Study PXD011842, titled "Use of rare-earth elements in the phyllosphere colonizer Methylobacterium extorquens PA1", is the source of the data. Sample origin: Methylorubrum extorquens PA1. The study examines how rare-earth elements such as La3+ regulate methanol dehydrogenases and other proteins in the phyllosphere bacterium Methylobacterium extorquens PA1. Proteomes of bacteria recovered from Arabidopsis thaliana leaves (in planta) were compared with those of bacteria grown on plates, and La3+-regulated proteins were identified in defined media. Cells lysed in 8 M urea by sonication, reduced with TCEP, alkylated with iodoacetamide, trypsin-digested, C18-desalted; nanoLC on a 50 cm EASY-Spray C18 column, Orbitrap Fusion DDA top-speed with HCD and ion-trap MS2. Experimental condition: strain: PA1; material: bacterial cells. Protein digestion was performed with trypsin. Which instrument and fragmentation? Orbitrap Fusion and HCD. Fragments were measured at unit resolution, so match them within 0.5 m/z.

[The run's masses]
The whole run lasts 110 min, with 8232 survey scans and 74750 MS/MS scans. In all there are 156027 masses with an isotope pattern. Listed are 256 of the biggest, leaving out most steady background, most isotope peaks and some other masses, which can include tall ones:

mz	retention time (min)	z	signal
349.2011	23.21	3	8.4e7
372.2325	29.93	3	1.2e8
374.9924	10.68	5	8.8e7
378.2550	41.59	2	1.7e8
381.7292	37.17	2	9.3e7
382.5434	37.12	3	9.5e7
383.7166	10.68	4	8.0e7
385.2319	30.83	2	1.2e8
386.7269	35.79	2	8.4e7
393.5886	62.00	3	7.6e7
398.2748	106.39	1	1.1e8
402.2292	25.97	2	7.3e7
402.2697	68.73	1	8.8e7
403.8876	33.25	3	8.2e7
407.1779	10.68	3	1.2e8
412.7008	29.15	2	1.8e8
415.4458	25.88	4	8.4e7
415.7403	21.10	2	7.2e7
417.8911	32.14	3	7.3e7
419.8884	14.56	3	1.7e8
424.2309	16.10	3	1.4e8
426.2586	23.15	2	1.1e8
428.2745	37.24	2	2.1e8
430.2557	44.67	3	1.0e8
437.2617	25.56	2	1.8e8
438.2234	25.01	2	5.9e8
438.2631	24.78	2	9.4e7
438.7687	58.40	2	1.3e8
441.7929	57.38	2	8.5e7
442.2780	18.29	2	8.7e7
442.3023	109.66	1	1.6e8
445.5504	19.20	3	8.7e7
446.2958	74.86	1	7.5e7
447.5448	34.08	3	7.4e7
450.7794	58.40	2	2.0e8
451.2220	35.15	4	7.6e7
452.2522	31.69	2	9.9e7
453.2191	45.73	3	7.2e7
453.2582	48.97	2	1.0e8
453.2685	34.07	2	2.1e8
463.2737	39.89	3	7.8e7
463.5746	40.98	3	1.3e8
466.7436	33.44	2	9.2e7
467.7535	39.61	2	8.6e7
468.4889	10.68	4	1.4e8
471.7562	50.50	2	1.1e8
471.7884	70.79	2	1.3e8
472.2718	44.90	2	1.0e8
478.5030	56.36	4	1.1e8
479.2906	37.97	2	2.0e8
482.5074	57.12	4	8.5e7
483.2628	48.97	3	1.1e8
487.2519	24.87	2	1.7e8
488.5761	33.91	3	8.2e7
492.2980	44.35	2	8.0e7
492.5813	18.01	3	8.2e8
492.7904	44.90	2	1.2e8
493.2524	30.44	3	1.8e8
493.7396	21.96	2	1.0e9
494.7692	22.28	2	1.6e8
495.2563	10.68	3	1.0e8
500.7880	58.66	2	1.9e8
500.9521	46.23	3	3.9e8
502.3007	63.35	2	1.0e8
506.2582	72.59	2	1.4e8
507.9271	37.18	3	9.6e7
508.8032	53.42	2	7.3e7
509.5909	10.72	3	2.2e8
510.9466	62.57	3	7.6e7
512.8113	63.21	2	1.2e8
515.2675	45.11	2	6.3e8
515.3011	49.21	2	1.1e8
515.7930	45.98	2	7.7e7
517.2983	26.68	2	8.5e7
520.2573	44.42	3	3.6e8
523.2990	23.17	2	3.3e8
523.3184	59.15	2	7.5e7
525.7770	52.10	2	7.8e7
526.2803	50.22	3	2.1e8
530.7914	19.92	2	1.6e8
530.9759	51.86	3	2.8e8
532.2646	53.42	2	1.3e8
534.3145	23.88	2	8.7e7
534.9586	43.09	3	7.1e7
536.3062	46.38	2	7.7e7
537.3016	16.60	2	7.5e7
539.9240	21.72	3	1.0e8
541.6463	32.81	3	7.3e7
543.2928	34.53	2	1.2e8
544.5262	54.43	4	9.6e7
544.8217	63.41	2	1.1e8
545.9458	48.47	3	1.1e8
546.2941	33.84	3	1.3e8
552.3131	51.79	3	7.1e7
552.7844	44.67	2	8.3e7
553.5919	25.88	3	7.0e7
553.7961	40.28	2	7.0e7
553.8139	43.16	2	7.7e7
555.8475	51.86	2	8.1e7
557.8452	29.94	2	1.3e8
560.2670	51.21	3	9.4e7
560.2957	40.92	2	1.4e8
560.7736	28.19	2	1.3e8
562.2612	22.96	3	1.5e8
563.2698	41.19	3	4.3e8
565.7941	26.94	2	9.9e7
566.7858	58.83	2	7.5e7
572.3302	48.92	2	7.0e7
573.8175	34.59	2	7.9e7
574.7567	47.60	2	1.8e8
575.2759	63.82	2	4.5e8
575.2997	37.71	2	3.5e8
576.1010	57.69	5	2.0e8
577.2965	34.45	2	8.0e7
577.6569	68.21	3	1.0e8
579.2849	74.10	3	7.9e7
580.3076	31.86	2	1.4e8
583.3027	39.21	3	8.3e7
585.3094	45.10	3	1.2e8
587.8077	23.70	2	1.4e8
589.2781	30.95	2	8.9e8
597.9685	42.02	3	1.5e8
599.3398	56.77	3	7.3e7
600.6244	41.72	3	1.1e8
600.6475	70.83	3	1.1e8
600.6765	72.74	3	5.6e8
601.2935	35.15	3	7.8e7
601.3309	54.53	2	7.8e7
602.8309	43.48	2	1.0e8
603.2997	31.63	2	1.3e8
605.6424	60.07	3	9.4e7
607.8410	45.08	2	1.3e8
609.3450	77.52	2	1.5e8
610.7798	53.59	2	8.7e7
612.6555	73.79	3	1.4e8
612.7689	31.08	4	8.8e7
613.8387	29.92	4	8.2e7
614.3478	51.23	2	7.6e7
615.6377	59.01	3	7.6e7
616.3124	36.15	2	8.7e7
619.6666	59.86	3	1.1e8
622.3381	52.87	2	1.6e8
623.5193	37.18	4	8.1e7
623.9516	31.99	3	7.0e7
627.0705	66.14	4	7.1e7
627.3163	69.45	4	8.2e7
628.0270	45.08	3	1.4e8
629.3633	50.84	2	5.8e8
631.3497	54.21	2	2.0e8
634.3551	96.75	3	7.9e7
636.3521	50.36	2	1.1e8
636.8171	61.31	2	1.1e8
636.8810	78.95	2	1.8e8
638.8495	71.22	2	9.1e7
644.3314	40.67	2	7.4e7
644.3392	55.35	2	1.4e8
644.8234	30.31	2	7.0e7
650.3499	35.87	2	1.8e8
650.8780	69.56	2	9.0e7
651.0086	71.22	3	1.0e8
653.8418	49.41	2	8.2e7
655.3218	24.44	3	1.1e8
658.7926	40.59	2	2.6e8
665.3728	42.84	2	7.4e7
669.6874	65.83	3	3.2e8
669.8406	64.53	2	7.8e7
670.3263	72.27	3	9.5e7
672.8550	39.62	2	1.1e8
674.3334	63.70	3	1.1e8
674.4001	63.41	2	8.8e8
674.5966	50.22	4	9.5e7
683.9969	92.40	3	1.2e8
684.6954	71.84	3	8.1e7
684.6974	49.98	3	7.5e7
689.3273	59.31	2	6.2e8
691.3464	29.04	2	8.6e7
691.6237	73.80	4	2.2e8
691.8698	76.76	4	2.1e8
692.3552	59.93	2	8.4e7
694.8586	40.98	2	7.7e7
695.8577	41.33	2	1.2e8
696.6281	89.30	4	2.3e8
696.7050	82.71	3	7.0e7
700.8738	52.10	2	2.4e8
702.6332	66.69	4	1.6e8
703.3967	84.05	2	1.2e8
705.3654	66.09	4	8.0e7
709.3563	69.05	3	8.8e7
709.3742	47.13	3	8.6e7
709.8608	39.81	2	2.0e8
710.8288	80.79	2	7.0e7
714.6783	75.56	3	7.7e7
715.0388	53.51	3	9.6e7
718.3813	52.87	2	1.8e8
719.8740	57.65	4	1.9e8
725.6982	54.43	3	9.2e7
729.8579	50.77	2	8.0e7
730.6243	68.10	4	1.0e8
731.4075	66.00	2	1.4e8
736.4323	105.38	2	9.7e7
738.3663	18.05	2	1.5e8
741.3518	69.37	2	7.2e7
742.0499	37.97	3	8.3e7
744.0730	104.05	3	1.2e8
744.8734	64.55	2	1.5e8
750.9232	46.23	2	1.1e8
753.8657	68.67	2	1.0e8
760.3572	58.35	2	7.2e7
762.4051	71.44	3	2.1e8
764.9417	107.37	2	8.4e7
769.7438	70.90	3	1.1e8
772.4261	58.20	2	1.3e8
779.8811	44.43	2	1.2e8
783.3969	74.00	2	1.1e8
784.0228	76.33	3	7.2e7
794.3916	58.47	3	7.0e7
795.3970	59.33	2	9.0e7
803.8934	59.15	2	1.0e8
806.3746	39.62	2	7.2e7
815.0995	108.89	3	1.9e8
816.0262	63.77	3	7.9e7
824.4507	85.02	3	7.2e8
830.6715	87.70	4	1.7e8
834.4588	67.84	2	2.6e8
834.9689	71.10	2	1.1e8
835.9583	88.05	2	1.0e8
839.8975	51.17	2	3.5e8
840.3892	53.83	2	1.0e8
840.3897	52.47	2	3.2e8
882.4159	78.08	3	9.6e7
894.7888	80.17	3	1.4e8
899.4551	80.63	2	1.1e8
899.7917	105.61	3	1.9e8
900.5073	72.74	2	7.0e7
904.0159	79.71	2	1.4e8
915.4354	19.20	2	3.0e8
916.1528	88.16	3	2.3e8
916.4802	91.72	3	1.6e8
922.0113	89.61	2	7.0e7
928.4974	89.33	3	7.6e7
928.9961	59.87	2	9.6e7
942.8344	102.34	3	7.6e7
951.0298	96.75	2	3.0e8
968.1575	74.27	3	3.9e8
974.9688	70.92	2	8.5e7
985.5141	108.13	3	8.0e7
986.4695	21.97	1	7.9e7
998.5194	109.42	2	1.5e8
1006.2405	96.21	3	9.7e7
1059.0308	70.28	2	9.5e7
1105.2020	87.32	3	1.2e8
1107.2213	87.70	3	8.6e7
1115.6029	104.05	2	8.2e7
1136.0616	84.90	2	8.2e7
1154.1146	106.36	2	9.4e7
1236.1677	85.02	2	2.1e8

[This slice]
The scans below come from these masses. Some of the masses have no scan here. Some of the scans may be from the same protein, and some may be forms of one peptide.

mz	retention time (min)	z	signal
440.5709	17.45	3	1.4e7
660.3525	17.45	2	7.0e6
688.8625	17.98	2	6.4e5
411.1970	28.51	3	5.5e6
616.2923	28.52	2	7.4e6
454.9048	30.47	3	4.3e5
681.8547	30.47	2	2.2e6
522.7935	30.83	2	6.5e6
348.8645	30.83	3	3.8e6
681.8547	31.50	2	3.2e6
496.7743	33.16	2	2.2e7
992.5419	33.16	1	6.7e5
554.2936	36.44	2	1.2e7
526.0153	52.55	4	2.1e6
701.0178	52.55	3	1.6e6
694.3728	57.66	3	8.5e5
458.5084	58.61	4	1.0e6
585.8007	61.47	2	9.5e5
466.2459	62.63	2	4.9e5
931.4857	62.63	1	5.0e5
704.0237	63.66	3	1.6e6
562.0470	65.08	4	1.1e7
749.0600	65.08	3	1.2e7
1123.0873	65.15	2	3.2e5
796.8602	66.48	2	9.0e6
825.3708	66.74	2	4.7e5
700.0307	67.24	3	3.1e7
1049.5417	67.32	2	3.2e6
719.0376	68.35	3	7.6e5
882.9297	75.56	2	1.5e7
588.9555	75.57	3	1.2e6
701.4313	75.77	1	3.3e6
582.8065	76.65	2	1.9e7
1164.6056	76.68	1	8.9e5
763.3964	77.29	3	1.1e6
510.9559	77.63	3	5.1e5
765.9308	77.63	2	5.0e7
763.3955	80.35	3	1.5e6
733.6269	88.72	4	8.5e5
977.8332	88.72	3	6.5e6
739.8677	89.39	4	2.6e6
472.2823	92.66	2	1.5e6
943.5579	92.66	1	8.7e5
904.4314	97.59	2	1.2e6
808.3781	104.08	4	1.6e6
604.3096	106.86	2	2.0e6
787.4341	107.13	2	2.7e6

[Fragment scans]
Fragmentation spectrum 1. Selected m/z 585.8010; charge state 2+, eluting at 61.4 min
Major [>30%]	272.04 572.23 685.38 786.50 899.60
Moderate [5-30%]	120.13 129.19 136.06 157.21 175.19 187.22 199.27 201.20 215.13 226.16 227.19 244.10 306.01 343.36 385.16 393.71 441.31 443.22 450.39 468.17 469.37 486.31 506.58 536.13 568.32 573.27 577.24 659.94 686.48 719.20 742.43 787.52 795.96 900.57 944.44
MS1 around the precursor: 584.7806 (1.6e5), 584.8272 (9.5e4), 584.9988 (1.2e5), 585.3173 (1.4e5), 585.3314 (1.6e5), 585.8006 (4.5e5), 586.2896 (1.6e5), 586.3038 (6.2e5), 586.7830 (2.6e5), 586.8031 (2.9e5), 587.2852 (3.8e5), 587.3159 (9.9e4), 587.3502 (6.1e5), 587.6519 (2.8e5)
Candidate: (carb)-DIITIEHMR
Confidence: probable, 85%
What each peak is: 786.50 (y6), 272.04 (b2), 685.38 (y5), 572.23 (y4), 899.60 (y7), 450.39 (y7 2+), 787.52 (y6 M+1), 443.22 (y3), 393.71 (y6 2+), 385.16 (b3), 306.01 (y2), 468.17 (b4-H2O), 900.57 (y7 M+1), 175.19 (y1), 686.48 (y5 M+1), 343.36 (y5 2+), 441.31 (y7-H2O 2+), 573.27 (y4 M+1), 486.31 (b4), 244.10 (a2), 157.21 (y1-H2O)

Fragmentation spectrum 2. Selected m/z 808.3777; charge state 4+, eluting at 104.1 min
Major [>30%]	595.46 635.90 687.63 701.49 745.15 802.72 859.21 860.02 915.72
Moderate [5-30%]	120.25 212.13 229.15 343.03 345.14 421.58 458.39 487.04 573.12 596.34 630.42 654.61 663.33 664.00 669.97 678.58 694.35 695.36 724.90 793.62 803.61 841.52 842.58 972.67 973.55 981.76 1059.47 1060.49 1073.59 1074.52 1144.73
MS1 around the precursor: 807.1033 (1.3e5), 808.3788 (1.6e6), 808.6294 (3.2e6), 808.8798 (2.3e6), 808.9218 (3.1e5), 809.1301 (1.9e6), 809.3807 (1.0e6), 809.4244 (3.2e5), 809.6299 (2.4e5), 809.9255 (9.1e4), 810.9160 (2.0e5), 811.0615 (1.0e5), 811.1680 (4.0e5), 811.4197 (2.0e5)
Candidate: LFDWHDGGMPNMILDDGGDATMFVHLGLR
Confidence: secure, 98%
What each peak is: 859.21 (y16 2+), 802.72 (y15 2+), 635.90 (b11 2+), 745.15 (y14 2+), 687.63 (y13 2+), 595.46 (y5), 701.49 (b12 2+), 915.72 (y17 2+), 841.52 (y7), 345.14 (y3), 1059.47 (b9), 573.12 (y10 2+ or y16 3+), 458.39 (y4), 972.67 (y8), 724.90 (y20 3+), 842.58 (y7 M+1), 654.61 (y18 3+), 694.35 (y6), 1073.59 (y9), 973.55 (y8 M+1), 596.34 (y5 M+1), 793.62 (y15-H2O 2+), 1144.73 (y10), 487.04 (y8 2+), 421.58 (y7 2+), 120.25 (imm(F)), 630.42 (y11 2+)

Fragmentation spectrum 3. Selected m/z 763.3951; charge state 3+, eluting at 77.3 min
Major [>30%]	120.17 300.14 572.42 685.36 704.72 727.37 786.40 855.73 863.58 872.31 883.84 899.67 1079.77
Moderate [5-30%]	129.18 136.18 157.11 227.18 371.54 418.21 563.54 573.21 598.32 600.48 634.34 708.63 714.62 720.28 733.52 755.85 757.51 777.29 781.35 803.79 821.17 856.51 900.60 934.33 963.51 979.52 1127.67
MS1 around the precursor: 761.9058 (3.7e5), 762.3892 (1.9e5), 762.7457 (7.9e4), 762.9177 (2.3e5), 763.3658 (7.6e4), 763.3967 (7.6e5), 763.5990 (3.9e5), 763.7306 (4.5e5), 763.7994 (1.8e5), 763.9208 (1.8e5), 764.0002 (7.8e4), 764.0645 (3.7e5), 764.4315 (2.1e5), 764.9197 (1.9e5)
Candidate: ADIFVTATGNK(carb)DIITIEHMR
Confidence: uncertain, 40%
What each peak is: 872.31 (y15 2+), 786.40 (y6), 685.36 (y5), 300.14 (b3), 899.67 (y7), 572.42 (y4 or b11-H2O 2+), 120.17 (imm(F)), 1127.67 (y9), 900.60 (y7 M+1), 757.51 (precursor-H2O 3+), 157.11 (y1-H2O)

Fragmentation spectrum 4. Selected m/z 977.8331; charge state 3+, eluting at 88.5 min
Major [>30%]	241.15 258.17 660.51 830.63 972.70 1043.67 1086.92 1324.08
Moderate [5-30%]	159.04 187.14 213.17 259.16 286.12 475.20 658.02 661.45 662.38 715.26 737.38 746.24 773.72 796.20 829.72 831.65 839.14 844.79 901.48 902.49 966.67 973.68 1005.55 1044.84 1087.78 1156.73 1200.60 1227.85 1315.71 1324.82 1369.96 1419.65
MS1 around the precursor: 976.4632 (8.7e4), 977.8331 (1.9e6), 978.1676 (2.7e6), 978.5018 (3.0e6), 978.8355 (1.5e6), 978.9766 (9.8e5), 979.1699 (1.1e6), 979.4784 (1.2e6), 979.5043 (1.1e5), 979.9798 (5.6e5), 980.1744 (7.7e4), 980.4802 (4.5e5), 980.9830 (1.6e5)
Candidate: WVSC(cam)NIYSTQDHAAAAIAAAGIPVFAVK
Confidence: secure, 99%
What each peak is: 258.17 (a2), 830.63 (y8), 1086.92 (y22 2+), 1324.08 (y26 2+), 660.51 (y6), 1043.67 (y11), 972.70 (y10), 901.48 (y9), 286.12 (b2), 831.65 (y8 M+1), 902.49 (y9 M+1), 973.68 (y10 M+1), 661.45 (y6 M+1), 1044.84 (y11 M+1), 746.24 (b12 2+), 1369.96 (y15), 1200.60 (y24 2+), 1227.85 (y13), 1156.73 (y12), 187.14 (b3 2+), 773.72 (y7)

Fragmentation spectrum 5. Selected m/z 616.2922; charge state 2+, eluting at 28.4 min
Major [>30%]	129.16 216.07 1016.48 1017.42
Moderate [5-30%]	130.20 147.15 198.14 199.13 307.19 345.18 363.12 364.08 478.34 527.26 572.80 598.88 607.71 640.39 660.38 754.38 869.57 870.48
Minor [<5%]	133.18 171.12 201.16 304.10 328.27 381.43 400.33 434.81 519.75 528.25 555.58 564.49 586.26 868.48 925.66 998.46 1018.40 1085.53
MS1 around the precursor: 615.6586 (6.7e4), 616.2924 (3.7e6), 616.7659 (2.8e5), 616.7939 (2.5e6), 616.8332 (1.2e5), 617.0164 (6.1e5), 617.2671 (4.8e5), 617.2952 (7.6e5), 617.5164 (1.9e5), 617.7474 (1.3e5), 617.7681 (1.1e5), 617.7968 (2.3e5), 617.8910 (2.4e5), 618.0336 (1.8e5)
Candidate: SKFDNLYGC(cam)K
Confidence: secure, 99%
What each peak is: 129.16 (y1-H2O), 1016.48 (y8), 216.07 (b2), 1017.42 (y8 M+1), 869.57 (y7), 364.08 (y3), 527.26 (y4), 754.38 (y6), 572.80 (y9 2+), 363.12 (b3), 198.14 (b2-H2O), 147.15 (y1), 640.39 (y5), 478.34 (b4), 870.48 (y7 M+1), 307.19 (y2), 345.18 (b3-H2O), 528.25 (y4 M+1), 925.66 (b8), 868.48 (b7), 1085.53 (b9), 998.46 (y8-H2O)

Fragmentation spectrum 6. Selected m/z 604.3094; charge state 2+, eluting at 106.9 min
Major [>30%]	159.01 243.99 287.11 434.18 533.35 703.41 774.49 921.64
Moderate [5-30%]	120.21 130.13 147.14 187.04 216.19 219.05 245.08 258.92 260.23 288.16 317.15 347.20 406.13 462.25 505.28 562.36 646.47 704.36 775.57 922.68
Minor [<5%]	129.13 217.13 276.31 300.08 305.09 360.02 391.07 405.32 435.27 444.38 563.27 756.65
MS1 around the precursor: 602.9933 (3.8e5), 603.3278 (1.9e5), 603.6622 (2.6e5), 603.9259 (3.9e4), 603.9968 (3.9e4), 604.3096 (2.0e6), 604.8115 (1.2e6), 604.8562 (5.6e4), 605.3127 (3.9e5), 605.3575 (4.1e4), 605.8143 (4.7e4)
Candidate: (carb)-GWFAGLADSIK
Confidence: probable, 85%
What each peak is: 287.11 (b2), 703.41 (y7), 159.01 (imm(W)), 774.49 (y8), 434.18 (b3), 921.64 (y9), 533.35 (y5), 120.21 (imm(F)), 505.28 (b4), 347.20 (y3), 704.36 (y7 M+1), 462.25 (y4), 260.23 (y2), 562.36 (b5), 775.57 (y8 M+1), 406.13 (a3), 130.13 (y1-NH3), 646.47 (y6), 922.68 (y9 M+1), 147.14 (y1), 129.13 (y1-H2O), 435.27 (b3 M+1), 563.27 (b5 M+1), 444.38 (y4-H2O)

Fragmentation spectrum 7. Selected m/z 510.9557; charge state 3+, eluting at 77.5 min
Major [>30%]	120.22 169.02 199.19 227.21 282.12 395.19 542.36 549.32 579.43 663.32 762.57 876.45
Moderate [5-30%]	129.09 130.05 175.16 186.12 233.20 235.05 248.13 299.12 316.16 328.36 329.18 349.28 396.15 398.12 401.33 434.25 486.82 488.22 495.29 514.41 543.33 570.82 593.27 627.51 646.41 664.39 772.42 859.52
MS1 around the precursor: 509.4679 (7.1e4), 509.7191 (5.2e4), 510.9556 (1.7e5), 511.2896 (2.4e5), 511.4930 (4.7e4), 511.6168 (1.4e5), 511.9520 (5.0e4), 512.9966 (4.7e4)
Candidate: LLFPAINVNDSVTK
Confidence: secure, 99%
What each peak is: 663.32 (y6), 199.19 (a2), 542.36 (b5), 227.21 (b2), 876.45 (y8), 120.22 (imm(F)), 549.32 (y5), 579.43 (y11 2+), 762.57 (y7), 495.29 (y9 2+), 248.13 (y2), 434.25 (y4), 664.39 (y6 M+1), 543.33 (b5 M+1), 129.09 (y1-H2O), 646.41 (y6-NH3), 593.27 (b11 2+)

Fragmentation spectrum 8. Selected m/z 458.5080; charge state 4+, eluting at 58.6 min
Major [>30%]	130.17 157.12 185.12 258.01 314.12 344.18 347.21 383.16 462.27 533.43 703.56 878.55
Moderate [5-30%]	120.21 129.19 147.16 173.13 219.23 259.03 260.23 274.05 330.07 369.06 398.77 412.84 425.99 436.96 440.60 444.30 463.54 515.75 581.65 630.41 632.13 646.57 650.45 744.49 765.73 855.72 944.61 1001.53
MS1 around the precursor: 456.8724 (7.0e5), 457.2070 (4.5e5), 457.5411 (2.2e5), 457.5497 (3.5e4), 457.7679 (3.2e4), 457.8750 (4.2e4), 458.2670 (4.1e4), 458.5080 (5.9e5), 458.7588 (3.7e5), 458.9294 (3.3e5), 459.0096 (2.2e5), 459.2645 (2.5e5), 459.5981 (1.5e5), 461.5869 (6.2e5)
Relative to scan 6, this peptide measures about 623.40 Da heavier. Shared peaks include that scan's y1, y2, y3, y4, y5 and y7.
Candidate: LAEKPKGWFAGLADSIK
Confidence: secure, 99%
What each peak is: 533.43 (y5), 703.56 (y7), 185.12 (b2), 347.21 (y3), 462.27 (y4), 157.12 (a2), 314.12 (b3), 260.23 (y2), 444.30 (y4-H2O), 147.16 (y1), 129.19 (y1-H2O), 120.21 (imm(F))

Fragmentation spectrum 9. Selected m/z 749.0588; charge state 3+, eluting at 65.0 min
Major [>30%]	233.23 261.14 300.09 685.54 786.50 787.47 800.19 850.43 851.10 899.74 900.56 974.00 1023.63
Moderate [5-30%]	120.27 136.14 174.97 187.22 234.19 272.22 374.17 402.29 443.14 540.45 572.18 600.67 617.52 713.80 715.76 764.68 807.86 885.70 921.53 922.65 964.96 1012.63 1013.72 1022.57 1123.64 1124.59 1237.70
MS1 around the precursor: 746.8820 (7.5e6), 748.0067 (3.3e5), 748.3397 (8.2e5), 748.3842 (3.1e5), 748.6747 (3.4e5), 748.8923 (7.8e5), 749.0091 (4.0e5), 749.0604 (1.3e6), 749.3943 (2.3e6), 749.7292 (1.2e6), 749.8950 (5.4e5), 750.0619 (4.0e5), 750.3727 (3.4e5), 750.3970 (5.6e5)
Relative to scan 1, this peptide measures about 1074.57 Da heavier. The peaks in common include scan 1's y1, y3, y4, y6 and y7.
Candidate: ADIFVTATGNKDIITIEHMR
Confidence: secure, 99%
What each peak is: 974.00 (y17 2+), 899.74 (y7), 300.09 (b3), 800.19 (y14 2+), 850.43 (y15 2+), 685.54 (y5 or y11 2+), 786.50 (y6), 572.18 (y4), 764.68 (y13 2+), 120.27 (imm(F)), 187.22 (b2), 617.52 (b12 2+), 1012.63 (y8), 174.97 (y1), 443.14 (y3), 600.67 (y16 3+), 272.22 (a3), 713.80 (y12 2+)

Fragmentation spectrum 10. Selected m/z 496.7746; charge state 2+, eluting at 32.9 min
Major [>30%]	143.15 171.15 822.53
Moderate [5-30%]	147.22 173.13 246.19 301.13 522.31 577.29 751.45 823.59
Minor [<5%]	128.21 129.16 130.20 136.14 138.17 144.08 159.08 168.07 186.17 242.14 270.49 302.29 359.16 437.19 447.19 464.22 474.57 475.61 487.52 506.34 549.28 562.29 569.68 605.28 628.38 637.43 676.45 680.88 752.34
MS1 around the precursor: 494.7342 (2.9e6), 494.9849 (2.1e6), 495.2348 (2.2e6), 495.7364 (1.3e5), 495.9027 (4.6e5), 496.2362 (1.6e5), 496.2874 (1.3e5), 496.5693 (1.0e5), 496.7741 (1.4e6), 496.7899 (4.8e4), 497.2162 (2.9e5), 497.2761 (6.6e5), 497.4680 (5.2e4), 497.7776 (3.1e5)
Candidate: AVANDYIVK
Confidence: secure, 99%
What each peak is: 143.15 (a2), 822.53 (y7), 171.15 (b2), 751.45 (y6), 823.59 (y7 M+1), 246.19 (y2), 522.31 (y4), 147.22 (y1), 637.43 (y5), 359.16 (y3), 130.20 (y1-NH3), 242.14 (b3), 136.14 (imm(Y)), 129.16 (y1-H2O), 752.34 (y6 M+1)

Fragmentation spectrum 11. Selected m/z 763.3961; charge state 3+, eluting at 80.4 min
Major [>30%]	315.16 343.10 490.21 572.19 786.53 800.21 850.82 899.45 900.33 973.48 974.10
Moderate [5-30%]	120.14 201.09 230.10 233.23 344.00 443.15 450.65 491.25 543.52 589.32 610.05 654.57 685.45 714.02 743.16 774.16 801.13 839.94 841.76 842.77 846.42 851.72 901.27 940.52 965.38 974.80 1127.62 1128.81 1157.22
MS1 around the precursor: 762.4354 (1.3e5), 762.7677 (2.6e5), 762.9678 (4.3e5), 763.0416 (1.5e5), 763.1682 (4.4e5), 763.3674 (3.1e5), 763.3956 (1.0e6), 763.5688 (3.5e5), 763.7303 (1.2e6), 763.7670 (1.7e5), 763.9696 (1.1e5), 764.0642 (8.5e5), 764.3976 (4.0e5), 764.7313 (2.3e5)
Compared with scan 9, this peptide measures about 43.01 Da heavier. The peaks in common include that scan's y3, y4, y6, y7, y12 2+, y14 2+ and y15 2+. Moved by the same mass: scan 9's b2 to 230.10, b3 to 343.10.
Candidate: (carb)-ADIFVTATGNKDIITIEHMR
Confidence: probable, 85%
What each peak is: 850.82 (y15 2+), 343.10 (b3), 900.33 (y16 2+), 786.53 (y6), 899.45 (y7), 973.48 (y17 2+), 490.21 (b4), 315.16 (a3), 572.19 (y4), 800.21 (y14 2+), 230.10 (b2), 685.45 (y11 2+ or y5), 443.15 (y3), 1127.62 (y9), 491.25 (b4 M+1), 589.32 (b5), 714.02 (y12 2+), 120.14 (imm(F))

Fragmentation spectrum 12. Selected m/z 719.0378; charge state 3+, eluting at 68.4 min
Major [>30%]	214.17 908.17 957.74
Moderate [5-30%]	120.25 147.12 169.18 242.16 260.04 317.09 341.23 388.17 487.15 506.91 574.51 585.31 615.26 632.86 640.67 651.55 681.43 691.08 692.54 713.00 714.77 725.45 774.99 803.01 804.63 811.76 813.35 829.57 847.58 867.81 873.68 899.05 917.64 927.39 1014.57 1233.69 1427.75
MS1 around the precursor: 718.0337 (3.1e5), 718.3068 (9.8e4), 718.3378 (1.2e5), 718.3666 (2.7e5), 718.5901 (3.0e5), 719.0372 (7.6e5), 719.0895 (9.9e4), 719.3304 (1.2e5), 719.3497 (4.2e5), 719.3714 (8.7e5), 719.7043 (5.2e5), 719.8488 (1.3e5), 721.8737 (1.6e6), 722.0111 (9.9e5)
Candidate: (cam)-AIVC(cam)NIGHFDNEIQVAGLK
Confidence: favoured, 70%
What each peak is: 214.17 (a2), 957.74 (y17 2+), 908.17 (y16 2+), 242.16 (b2), 1427.75 (y13 or b12), 714.77 (y13 2+ or b12 2+), 487.15 (y5), 899.05 (y16-H2O 2+), 317.09 (y3), 341.23 (b3), 388.17 (y4), 147.12 (y1), 1233.69 (y11), 260.04 (y2), 120.25 (imm(F)), 640.67 (b11-H2O 2+), 713.00 (precursor-H2O 3+)

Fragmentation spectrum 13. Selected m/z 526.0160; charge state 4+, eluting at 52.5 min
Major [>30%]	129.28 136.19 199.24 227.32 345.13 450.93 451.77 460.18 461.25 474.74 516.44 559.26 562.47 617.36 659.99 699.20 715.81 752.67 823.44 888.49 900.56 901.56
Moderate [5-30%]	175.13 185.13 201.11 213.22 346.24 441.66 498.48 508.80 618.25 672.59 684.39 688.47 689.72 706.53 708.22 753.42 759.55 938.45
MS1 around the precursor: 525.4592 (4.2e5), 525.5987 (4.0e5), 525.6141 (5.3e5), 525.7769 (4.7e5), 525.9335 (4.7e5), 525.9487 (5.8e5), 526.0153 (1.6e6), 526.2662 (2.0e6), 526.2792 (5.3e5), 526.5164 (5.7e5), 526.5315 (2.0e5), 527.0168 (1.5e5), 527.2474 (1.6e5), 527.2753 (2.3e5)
Candidate: SKFDNLYGC(cam)KESLVDGIR
Confidence: secure, 99%
What each peak is: 460.18 (y4), 699.20 (y12 2+), 345.13 (y3), 559.26 (y5), 136.19 (imm(Y)), 617.36 (y11 2+), 715.81 (b12 2+), 888.49 (y8), 461.25 (y4 M+1), 508.80 (y9 2+), 689.72 (y12-H2O 2+), 706.53 (b12-H2O 2+), 759.55 (y7), 175.13 (y1)

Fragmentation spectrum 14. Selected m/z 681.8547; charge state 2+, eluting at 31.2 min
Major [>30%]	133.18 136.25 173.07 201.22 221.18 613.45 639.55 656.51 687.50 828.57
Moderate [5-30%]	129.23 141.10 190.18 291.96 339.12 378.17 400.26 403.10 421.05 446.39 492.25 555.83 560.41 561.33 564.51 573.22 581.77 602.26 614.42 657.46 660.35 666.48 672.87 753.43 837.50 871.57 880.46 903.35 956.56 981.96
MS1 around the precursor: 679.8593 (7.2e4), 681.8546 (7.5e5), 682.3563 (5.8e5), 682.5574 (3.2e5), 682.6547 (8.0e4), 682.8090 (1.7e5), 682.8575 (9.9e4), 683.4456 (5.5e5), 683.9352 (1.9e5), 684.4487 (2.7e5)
Candidate: AEYGASQPLK(carb)GAK
Confidence: uncertain, 45%
Runners-up: AEYGASQPLKGAK(carb) - uncertain, 40%
Same sequence; the site is what is uncertain.
What each peak is, taking the likeliest candidate: 656.51 (y6), 201.22 (b2), 136.25 (imm(Y)), 173.07 (a2), 129.23 (y1-H2O), 403.10 (b4-H2O), 492.25 (b5), 657.46 (y6 M+1), 446.39 (y4), 672.87 (precursor-H2O 2+), 421.05 (b4), 871.57 (y8)

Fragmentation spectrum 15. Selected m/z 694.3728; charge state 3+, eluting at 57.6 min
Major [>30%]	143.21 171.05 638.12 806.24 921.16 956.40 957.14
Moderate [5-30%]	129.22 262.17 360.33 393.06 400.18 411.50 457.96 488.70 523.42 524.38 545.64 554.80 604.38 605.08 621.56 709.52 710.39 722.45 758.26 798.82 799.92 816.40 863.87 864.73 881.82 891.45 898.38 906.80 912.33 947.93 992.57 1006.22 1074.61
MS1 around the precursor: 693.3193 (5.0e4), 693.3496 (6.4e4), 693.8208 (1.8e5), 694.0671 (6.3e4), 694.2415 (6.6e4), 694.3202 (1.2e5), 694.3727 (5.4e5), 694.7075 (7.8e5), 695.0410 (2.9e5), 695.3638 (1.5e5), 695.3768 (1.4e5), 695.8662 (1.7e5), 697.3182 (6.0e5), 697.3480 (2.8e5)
Candidate: AVANDYIVKDIGLADYGRK
Confidence: secure, 99%
What each peak is: 956.40 (y17 2+), 143.21 (a2), 171.05 (b2), 638.12 (y5 or y17 3+), 806.24 (y14 2+), 523.42 (y4), 709.52 (y6), 863.87 (y15 2+), 262.17 (y4 2+), 992.57 (y9), 710.39 (y6 M+1), 524.38 (y4 M+1), 545.64 (b10 2+ or y10-H2O 2+), 722.45 (b14 2+), 360.33 (y3)

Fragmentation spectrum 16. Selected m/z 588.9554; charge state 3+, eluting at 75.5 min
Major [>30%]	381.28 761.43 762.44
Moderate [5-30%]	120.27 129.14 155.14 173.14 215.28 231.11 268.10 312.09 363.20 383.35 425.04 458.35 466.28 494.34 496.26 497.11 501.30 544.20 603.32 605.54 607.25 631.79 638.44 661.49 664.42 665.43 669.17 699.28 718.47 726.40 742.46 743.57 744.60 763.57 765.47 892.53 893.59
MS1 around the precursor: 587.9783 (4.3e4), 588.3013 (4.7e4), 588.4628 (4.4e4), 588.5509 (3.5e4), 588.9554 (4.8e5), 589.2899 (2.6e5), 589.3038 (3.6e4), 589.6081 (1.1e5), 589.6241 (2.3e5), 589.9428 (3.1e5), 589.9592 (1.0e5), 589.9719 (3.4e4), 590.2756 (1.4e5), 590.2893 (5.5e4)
Candidate: EISIAETEMPGLMSTR
Confidence: secure, 99%
What each peak is: 761.43 (y7), 381.28 (y7 2+), 762.44 (y7 M+1), 664.42 (y6), 494.34 (y4), 363.20 (y3), 215.28 (a2), 665.43 (y6 M+1), 726.40 (b7-H2O), 892.53 (y8), 496.26 (b5-H2O), 607.25 (y5), 718.47 (y13 2+)

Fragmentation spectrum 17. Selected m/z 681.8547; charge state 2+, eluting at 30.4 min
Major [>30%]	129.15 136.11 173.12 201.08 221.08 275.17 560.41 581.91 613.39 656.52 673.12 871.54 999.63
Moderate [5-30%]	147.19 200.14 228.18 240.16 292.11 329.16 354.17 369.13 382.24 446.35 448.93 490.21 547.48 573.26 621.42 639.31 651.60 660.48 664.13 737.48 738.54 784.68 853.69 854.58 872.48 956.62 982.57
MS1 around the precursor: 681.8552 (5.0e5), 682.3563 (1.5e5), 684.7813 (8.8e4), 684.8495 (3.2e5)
Candidate: AEYGASQPLK(carb)GAK
Confidence: probable, 90%
What each peak is: 656.52 (y6), 136.11 (imm(Y)), 275.17 (y3), 201.08 (b2), 999.63 (y10), 173.12 (a2), 871.54 (y8), 129.15 (y1-H2O), 673.12 (precursor-H2O 2+), 581.91 (y11 2+), 147.19 (y1), 446.35 (y4), 854.58 (y8-NH3), 200.14 (y2-H2O), 872.48 (y8 M+1), 784.68 (y7), 982.57 (y10-NH3)

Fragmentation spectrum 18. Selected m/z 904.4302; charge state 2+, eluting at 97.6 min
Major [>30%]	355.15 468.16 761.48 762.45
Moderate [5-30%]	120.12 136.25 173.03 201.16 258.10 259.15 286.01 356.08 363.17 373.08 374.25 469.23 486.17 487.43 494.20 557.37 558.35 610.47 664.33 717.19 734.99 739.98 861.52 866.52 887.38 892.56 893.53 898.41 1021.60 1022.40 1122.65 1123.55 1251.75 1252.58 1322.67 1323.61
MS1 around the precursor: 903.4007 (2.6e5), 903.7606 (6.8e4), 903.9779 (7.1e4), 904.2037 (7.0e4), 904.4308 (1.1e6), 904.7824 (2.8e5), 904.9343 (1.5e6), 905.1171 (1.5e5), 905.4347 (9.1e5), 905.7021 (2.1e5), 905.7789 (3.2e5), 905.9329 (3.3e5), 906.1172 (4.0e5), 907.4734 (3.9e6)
Against scan 16, the neutral mass is about 43.00 Da heavier. The peaks in common include scan 16's y3, y4, y6, y7 and y8.
Candidate: (carb)-EISIAETEMPGLMSTR
Confidence: probable, 90%
What each peak is: 355.15 (b3-H2O), 761.48 (y7), 468.16 (b4-H2O), 762.45 (y7 M+1), 373.08 (b3), 486.17 (b4), 892.56 (y8), 557.37 (b5), 173.03 (b1), 363.17 (y3), 356.08 (b3-H2O M+1), 286.01 (b2), 469.23 (b4-H2O M+1), 494.20 (y4), 259.15 (y2-NH3), 1021.60 (y9), 664.33 (y6), 258.10 (a2 or y2-H2O), 1322.67 (y12), 1122.65 (y10), 558.35 (b5 M+1), 898.41 (b8-H2O), 1251.75 (y11), 374.25 (b3 M+1)

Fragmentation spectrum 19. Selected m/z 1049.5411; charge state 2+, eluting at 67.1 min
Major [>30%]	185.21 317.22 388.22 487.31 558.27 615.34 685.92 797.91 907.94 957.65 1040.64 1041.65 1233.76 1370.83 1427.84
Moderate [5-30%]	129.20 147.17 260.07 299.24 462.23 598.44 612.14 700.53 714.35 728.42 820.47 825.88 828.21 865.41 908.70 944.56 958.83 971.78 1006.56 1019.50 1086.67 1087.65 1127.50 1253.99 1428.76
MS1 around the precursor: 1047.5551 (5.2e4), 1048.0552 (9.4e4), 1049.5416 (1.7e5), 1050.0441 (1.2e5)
Candidate: AIVC(cam)NIGHFDNEIQVAGLK
Confidence: secure, 99%
What each peak is: 1427.84 (y13), 957.65 (y17 2+), 317.22 (y3), 388.22 (y4), 907.94 (y16 2+), 1040.64 (precursor-H2O 2+), 1370.83 (y12), 185.21 (b2), 558.27 (b5), 1233.76 (y11), 685.92 (y12 2+ or b12 2+), 487.31 (y5), 615.34 (y6), 147.17 (y1), 260.07 (y2), 828.21 (y15 2+), 1127.50 (b10), 129.20 (y1-H2O), 971.78 (y9), 728.42 (b7 or y7), 1086.67 (y10), 1428.76 (y13 M+1), 700.53 (a7), 865.41 (b8), 598.44 (y6-NH3), 299.24 (y3-H2O), 714.35 (y13 2+)

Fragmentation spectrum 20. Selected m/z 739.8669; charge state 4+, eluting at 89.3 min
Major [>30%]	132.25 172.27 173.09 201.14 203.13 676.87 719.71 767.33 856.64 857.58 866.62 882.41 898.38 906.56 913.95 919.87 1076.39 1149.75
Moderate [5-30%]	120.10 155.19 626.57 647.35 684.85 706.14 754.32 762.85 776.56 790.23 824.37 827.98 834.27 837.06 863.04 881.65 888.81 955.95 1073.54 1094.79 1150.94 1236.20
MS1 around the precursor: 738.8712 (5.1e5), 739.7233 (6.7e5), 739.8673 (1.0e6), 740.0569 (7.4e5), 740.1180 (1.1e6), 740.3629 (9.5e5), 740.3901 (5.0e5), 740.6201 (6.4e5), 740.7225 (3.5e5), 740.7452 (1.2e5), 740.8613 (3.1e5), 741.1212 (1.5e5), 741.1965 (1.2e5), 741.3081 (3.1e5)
Candidate: AENGDTAFLDKPESEEEEVFFALLKK
Confidence: probable, 90%
What each peak is: 173.09 (a2), 919.87 (y24 3+), 898.38 (y15 2+), 1076.39 (y18 2+), 201.14 (b2), 866.62 (y7), 719.71 (y6), 1149.75 (y19 2+), 881.65 (y23 3+), 120.10 (imm(F)), 1094.79 (y9), 824.37 (y21 3+)

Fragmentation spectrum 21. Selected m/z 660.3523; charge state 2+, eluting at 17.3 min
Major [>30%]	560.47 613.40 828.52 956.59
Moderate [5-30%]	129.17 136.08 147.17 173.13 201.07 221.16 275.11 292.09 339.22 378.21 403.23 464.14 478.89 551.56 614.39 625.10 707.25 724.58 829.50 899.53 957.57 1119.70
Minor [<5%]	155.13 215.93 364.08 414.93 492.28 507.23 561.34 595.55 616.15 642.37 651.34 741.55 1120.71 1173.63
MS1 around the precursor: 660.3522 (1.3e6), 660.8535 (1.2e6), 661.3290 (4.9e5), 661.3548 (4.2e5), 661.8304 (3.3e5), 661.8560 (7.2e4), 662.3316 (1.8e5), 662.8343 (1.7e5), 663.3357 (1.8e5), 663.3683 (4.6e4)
Relative to scan 17, this peptide measures about 43.00 Da lighter. Shared peaks include scan 17's b2, y1 and y3. Moved by the same mass: that scan's y4 to 403.23, y6 to 613.40, y7 to 741.55, y8 to 828.52, y10 to 956.59.
Candidate: AEYGASQPLKGAK
Confidence: secure, 99%
What each peak is: 560.47 (y11 2+), 613.40 (y6), 828.52 (y8), 956.59 (y10), 136.08 (imm(Y)), 201.07 (b2), 478.89 (y10 2+), 173.13 (a2), 275.11 (y3), 1119.70 (y11), 614.39 (y6 M+1), 403.23 (y4), 899.53 (y9), 625.10 (y12 2+), 829.50 (y8 M+1), 129.17 (y1-H2O), 957.57 (y10 M+1), 551.56 (y11-H2O 2+ or b11 2+), 724.58 (y7-NH3), 147.17 (y1), 464.14 (a5), 707.25 (b7), 1173.63 (b12), 1120.71 (y11 M+1), 492.28 (b5), 651.34 (precursor-H2O 2+), 414.93 (y8 2+), 741.55 (y7), 364.08 (b3)

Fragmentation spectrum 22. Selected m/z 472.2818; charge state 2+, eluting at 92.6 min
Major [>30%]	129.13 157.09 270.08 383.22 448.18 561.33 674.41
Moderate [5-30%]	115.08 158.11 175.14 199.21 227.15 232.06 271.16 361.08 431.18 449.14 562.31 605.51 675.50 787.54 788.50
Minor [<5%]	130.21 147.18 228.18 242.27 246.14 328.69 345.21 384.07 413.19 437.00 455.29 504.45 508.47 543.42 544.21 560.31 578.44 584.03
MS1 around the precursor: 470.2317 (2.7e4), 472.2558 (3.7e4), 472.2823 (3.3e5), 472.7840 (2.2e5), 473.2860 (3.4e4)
Candidate: (carb)-IILLSEGR
Confidence: probable, 90%
What each peak is: 561.33 (y5), 674.41 (y6), 270.08 (b2), 448.18 (y4), 129.13 (a1), 157.09 (b1), 383.22 (b3), 232.06 (y2), 787.54 (y7), 675.50 (y6 M+1), 562.31 (y5 M+1), 788.50 (y7 M+1), 361.08 (y3), 449.14 (y4 M+1), 175.14 (y1), 431.18 (y4-NH3), 384.07 (b3 M+1), 543.42 (y5-H2O), 242.27 (a2)

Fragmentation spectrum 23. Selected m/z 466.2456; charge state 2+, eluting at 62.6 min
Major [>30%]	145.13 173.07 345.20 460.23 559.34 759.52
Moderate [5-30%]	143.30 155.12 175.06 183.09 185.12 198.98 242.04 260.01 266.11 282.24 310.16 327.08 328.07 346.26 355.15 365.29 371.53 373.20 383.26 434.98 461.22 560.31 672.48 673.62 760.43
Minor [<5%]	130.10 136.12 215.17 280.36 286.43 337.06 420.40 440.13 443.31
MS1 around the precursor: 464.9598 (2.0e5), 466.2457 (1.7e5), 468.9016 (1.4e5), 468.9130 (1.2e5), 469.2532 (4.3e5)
Compared with scan 13, this peptide measures about 1169.56 Da lighter. Shared peaks include scan 13's y1, y4, y5 and y7.
Candidate: (carb)-ESLVDGIR
Confidence: probable, 90%
What each peak is: 559.34 (y5), 345.20 (y3 or a3), 460.23 (y4), 759.52 (y7), 173.07 (b1), 145.13 (a1), 260.01 (b2), 355.15 (b3-H2O), 672.48 (y6), 242.04 (b2-H2O), 560.31 (y5 M+1), 175.06 (y1), 760.43 (y7 M+1), 461.22 (y4 M+1), 373.20 (b3), 673.62 (y6 M+1), 443.31 (y4-NH3), 280.36 (y5 2+)

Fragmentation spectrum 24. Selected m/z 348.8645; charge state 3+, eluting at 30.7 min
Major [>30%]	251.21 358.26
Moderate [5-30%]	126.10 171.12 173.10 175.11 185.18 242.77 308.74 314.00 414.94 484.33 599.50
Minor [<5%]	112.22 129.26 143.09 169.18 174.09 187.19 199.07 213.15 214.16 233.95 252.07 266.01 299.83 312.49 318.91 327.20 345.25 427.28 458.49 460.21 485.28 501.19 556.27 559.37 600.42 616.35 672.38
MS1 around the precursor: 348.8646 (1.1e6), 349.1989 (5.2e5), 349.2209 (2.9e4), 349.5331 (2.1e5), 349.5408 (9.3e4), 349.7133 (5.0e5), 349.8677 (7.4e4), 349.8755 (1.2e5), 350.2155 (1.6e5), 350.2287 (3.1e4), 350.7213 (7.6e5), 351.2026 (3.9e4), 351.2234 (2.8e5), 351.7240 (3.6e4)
Candidate: ESLVDGIRR
Confidence: secure, 99%
What each peak is: 251.21 (y4 2+), 358.26 (y6 2+), 308.74 (y5 2+), 414.94 (y7 2+), 175.11 (y1), 458.49 (y8 2+), 199.07 (b2-H2O), 616.35 (y5)

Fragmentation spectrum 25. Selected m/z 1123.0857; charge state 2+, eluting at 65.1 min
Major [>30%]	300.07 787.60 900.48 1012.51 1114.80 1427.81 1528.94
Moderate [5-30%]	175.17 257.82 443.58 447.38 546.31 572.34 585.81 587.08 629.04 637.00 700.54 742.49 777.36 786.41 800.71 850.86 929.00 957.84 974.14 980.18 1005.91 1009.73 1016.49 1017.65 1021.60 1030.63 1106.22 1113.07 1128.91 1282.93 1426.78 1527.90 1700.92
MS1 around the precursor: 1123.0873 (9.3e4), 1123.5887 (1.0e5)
The same neutral mass as scan 9, at another charge and at about the same time. The peaks in common include scan 9's b3, y1, y4, y6, y8 and y15 2+.
Candidate: ADIFVTATGNKDIITIEHMR
Confidence: secure, 99%
What each peak is: 300.07 (b3), 1012.51 (y8), 850.86 (y15 2+), 175.17 (y1), 447.38 (b4), 1426.78 (y12), 546.31 (b5), 572.34 (y4), 786.41 (y6), 700.54 (b7-H2O), 1527.90 (y13)

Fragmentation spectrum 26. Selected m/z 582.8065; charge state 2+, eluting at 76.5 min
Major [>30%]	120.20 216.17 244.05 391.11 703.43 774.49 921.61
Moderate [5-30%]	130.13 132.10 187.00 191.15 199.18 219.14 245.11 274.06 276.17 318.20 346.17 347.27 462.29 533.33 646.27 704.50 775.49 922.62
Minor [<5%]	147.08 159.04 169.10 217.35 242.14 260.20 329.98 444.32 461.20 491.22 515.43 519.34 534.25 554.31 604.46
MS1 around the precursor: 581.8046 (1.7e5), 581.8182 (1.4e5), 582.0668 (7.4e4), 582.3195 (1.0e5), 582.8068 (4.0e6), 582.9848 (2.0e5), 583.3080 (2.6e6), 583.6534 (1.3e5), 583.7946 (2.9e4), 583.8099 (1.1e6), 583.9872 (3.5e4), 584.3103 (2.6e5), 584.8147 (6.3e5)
Against scan 6, the neutral mass is about 43.01 Da lighter. Shared peaks include that scan's y1, y2, y3, y5, y6, y7, y8 and y9. Moved by the same mass: scan 6's b2 to 244.05, b3 to 391.11, b5 to 519.34.
Candidate: GWFAGLADSIK
Confidence: secure, 99%
What each peak is: 244.05 (b2), 774.49 (y8), 703.43 (y7), 921.61 (y9), 216.17 (a2), 391.11 (b3), 120.20 (imm(F)), 462.29 (y4 or b4), 704.50 (y7 M+1), 533.33 (y5), 347.27 (y3), 922.62 (y9 M+1), 646.27 (y6), 775.49 (y8 M+1), 130.13 (y1-NH3), 491.22 (a5), 534.25 (y5 M+1), 461.20 (y9 2+), 554.31 (y10 2+), 519.34 (b5), 515.43 (y5-H2O), 159.04 (imm(W)), 242.14 (y2-H2O), 260.20 (y2), 147.08 (y1)

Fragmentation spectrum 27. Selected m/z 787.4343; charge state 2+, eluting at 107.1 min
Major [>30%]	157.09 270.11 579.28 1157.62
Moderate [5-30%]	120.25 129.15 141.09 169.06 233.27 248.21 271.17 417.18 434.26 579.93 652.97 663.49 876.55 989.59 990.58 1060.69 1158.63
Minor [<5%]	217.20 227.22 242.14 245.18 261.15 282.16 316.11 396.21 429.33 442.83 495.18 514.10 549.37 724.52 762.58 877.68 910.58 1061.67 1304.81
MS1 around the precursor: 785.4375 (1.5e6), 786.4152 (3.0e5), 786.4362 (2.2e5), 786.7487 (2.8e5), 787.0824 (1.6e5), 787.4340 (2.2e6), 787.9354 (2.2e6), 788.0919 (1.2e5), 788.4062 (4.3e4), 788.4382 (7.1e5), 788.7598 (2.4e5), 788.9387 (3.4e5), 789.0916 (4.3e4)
Against scan 7, the neutral mass is about 43.01 Da heavier. Recurring here: that scan's y2, y4, y5, y6, y7, y8 and y11 2+. Shifted by that mass: that scan's b2 to 270.11.
Candidate: (carb)-LLFPAINVNDSVTK
Confidence: probable, 90%
What each peak is: 270.11 (b2), 1157.62 (y11), 157.09 (b1), 579.28 (y11 2+), 652.97 (y12 2+), 876.55 (y8), 1158.63 (y11 M+1), 129.15 (a1 or y1-H2O), 989.59 (y9), 417.18 (b3 or y4-NH3), 663.49 (y6), 1060.69 (y10), 434.26 (y4), 120.25 (imm(F)), 990.58 (y9 M+1), 248.21 (y2), 242.14 (a2), 762.58 (y7), 1304.81 (y12), 877.68 (y8 M+1), 1061.67 (y10 M+1), 549.37 (y5)

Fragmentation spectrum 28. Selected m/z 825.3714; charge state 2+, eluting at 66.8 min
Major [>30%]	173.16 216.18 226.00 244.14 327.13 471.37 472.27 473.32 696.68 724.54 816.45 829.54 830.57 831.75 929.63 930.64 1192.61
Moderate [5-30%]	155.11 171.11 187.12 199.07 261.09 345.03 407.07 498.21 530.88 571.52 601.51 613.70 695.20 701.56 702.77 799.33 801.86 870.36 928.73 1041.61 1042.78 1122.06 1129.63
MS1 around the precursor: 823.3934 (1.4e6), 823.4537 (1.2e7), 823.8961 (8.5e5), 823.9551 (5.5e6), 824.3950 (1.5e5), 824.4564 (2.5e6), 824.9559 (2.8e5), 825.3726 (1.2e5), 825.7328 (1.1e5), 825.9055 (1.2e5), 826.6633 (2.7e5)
Candidate: (cam)-GETLTEYWDYTSK
Confidence: favoured, 70%
What each peak is: 244.14 (b2), 327.13 (b3-H2O), 816.45 (precursor-H2O 2+), 226.00 (b2-H2O), 216.18 (a2), 1192.61 (y9), 498.21 (y4), 799.33 (y6), 345.03 (b3)

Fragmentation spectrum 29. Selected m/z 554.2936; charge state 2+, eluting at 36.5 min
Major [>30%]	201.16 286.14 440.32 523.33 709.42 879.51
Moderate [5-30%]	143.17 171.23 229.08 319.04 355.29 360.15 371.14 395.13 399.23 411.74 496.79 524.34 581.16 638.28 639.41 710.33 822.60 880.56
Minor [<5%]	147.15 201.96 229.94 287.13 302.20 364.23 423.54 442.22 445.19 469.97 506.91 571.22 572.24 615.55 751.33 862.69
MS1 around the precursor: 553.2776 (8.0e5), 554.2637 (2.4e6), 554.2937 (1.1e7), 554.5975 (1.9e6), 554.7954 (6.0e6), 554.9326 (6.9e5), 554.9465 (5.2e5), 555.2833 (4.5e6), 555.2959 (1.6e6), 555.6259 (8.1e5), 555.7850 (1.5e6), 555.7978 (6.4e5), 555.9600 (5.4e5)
Relative to scan 15, this peptide measures about 973.52 Da lighter. Shared peaks include that scan's y3, y4 and y6.
Candidate: DIGLADYGRK
Confidence: secure, 99%
What each peak is: 201.16 (a2), 286.14 (b3), 440.32 (y8 2+), 709.42 (y6), 879.51 (y8), 523.33 (y4), 638.28 (y5), 229.08 (b2), 880.56 (y8 M+1), 710.33 (y6 M+1), 355.29 (y6 2+), 411.74 (y7 2+), 822.60 (y7), 496.79 (y9 2+), 371.14 (a4), 399.23 (b4), 360.15 (y3), 524.34 (y4 M+1), 639.41 (y5 M+1), 147.15 (y1)

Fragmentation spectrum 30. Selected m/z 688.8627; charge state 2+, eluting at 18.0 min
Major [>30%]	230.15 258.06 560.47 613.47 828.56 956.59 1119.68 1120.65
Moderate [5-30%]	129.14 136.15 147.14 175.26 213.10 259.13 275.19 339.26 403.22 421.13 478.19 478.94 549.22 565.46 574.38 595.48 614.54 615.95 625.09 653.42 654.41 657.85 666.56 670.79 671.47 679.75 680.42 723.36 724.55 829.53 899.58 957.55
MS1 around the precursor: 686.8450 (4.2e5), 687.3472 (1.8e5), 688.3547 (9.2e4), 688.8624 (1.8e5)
Against scan 21, the neutral mass is about 57.02 Da heavier. Recurring here: that scan's y6, y8, y9, y10, y10 2+, y11, y11 2+ and y12 2+. Moved by the same mass: that scan's b2 to 258.06, b3 to 421.13, b5 to 549.22.
Candidate: (cam)-AEYGASQPLKGAK
Confidence: probable, 85%
What each peak is: 258.06 (b2), 230.15 (a2), 1119.68 (y11), 560.47 (y11 2+), 956.59 (y10), 613.47 (y6), 1120.65 (y11 M+1), 828.56 (y8), 275.19 (y3), 957.55 (y10 M+1), 625.09 (y12 2+), 679.75 (precursor-H2O 2+), 421.13 (b3), 899.58 (y9), 478.94 (y10 2+), 403.22 (b3-H2O or y4), 549.22 (b5), 614.54 (y6 M+1), 478.19 (b4), 129.14 (b1 or y1-H2O), 829.53 (y8 M+1), 615.95 (b12 2+ or y12-H2O 2+), 147.14 (y1), 136.15 (imm(Y)), 595.48 (y6-H2O)

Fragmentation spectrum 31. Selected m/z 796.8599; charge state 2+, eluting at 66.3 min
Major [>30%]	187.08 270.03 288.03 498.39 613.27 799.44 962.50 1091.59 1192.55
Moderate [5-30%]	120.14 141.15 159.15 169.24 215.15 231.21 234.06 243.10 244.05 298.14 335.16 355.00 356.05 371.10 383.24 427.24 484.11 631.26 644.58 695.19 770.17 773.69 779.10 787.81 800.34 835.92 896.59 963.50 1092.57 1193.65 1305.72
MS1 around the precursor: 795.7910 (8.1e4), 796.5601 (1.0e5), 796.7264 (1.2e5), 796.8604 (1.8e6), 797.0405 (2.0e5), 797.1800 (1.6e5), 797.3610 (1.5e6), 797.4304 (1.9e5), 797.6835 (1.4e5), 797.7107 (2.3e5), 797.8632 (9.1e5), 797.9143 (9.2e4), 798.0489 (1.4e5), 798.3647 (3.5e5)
Candidate: GETLTEYWDYTSK
Confidence: secure, 99%
What each peak is: 288.03 (b3), 187.08 (b2), 1192.55 (y9), 962.50 (y7), 270.03 (b3-H2O), 613.27 (y5), 799.44 (y6), 498.39 (y4), 1091.59 (y8), 963.50 (y7 M+1), 1193.65 (y9 M+1), 335.16 (y3), 234.06 (y2), 800.34 (y6 M+1), 383.24 (b4-H2O), 1092.57 (y8 M+1), 1305.72 (y10), 484.11 (b5-H2O), 169.24 (b2-H2O), 787.81 (precursor-H2O 2+), 631.26 (b6)

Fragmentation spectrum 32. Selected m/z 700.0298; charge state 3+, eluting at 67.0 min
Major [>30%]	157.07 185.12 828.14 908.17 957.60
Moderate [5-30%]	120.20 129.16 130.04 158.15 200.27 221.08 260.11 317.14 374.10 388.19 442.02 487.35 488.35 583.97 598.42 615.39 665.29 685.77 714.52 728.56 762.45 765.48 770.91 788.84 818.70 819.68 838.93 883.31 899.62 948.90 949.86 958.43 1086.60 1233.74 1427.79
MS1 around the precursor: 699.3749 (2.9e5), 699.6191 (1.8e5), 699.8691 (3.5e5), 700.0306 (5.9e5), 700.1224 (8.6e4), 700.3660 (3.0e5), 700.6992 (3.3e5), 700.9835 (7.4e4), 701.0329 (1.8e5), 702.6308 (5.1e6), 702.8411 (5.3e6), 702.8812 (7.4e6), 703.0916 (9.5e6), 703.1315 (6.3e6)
Same neutral mass as scan 19, at another charge and at about the same time. Shared peaks include scan 19's y6, y10, y11, y13, y13 2+, y15 2+, y16 2+ and y17 2+.
Candidate: AIVC(cam)NIGHFDNEIQVAGLK
Confidence: secure, 99%
What each peak is: 908.17 (y16 2+), 157.07 (a2), 957.60 (y17 2+), 185.12 (b2), 828.14 (y15 2+), 714.52 (y13 2+), 615.39 (y6), 728.56 (y7), 1233.74 (y11), 129.16 (y1-H2O), 317.14 (y3), 685.77 (b12 2+ or y12 2+), 598.42 (y6-NH3), 1427.79 (y13), 388.19 (y4), 1086.60 (y10), 260.11 (y2), 770.91 (y14 2+), 120.20 (imm(F)), 487.35 (y5)

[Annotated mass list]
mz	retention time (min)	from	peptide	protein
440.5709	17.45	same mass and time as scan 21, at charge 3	AEYGASQPLKGAK	ahcY
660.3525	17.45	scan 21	AEYGASQPLKGAK	ahcY
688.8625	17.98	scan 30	(cam)-AEYGASQPLKGAK	ahcY
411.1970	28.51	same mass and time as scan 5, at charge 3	SKFDNLYGC(cam)K	ahcY
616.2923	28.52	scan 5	SKFDNLYGC(cam)K	ahcY
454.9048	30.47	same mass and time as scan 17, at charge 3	AEYGASQPLK(carb)GAK	ahcY
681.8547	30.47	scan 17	AEYGASQPLK(carb)GAK	ahcY
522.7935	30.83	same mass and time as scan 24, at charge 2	ESLVDGIRR	ahcY
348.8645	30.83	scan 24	ESLVDGIRR	ahcY
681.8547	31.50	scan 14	AEYGASQPLK(carb)GAK (site uncertain)	ahcY
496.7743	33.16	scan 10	AVANDYIVK	ahcY
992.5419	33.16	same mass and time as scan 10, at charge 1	AVANDYIVK	ahcY
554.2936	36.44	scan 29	DIGLADYGRK	ahcY
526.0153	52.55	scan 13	SKFDNLYGC(cam)KESLVDGIR	ahcY
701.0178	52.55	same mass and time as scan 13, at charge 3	SKFDNLYGC(cam)KESLVDGIR	ahcY
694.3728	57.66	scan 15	AVANDYIVKDIGLADYGRK	ahcY
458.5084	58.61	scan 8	LAEKPKGWFAGLADSIK	ahcY
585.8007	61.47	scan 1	(carb)-DIITIEHMR	ahcY
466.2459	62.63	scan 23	(carb)-ESLVDGIR	ahcY
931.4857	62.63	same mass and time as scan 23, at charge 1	(carb)-ESLVDGIR	ahcY
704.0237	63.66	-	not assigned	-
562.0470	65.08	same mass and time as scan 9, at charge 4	ADIFVTATGNKDIITIEHMR	ahcY
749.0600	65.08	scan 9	ADIFVTATGNKDIITIEHMR	ahcY
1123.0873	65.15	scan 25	ADIFVTATGNKDIITIEHMR	ahcY
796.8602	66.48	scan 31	GETLTEYWDYTSK	ahcY
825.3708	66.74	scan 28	(cam)-GETLTEYWDYTSK (uncertain)	ahcY, if the peptide is right
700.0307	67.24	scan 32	AIVC(cam)NIGHFDNEIQVAGLK	ahcY
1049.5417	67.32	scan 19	AIVC(cam)NIGHFDNEIQVAGLK	ahcY
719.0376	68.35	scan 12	(cam)-AIVC(cam)NIGHFDNEIQVAGLK (uncertain)	ahcY, if the peptide is right
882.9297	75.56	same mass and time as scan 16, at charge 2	EISIAETEMPGLMSTR	ahcY
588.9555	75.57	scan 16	EISIAETEMPGLMSTR	ahcY
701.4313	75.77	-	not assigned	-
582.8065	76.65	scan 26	GWFAGLADSIK	ahcY
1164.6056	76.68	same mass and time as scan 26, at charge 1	GWFAGLADSIK	ahcY
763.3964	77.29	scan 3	ADIFVTATGNK(carb)DIITIEHMR (only a guess)	ahcY, if the peptide is right
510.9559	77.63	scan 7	LLFPAINVNDSVTK	ahcY
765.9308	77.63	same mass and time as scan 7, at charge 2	LLFPAINVNDSVTK	ahcY
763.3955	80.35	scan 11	(carb)-ADIFVTATGNKDIITIEHMR	ahcY
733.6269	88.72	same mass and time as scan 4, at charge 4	WVSC(cam)NIYSTQDHAAAAIAAAGIPVFAVK	ahcY
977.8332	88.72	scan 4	WVSC(cam)NIYSTQDHAAAAIAAAGIPVFAVK	ahcY
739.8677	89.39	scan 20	AENGDTAFLDKPESEEEEVFFALLKK	ahcY
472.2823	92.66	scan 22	(carb)-IILLSEGR	ahcY
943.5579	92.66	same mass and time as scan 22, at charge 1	(carb)-IILLSEGR	ahcY
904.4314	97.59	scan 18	(carb)-EISIAETEMPGLMSTR	ahcY
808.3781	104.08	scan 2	LFDWHDGGMPNMILDDGGDATMFVHLGLR	ahcY
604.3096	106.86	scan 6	(carb)-GWFAGLADSIK	ahcY
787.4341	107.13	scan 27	(carb)-LLFPAINVNDSVTK	ahcY

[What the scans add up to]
- Scans 1, 2, 4, 5, 6, 7, 8, 9, 10, 11, 13, 14, 15, 16, 17, 18, 19, 20, 21, 22, 23, 24, 25, 26, 27, 29, 30, 31 and 32: 20 peptides of Adenosylhomocysteinase (ahcY, A9VYP7, Methylorubrum extorquens). These scans cover residues 2-49, 76-171, 173-189, 211-243, 307-326, 332-350 and 372-379 of its 468 residues. Scans 3, 12 and 28 may belong here too.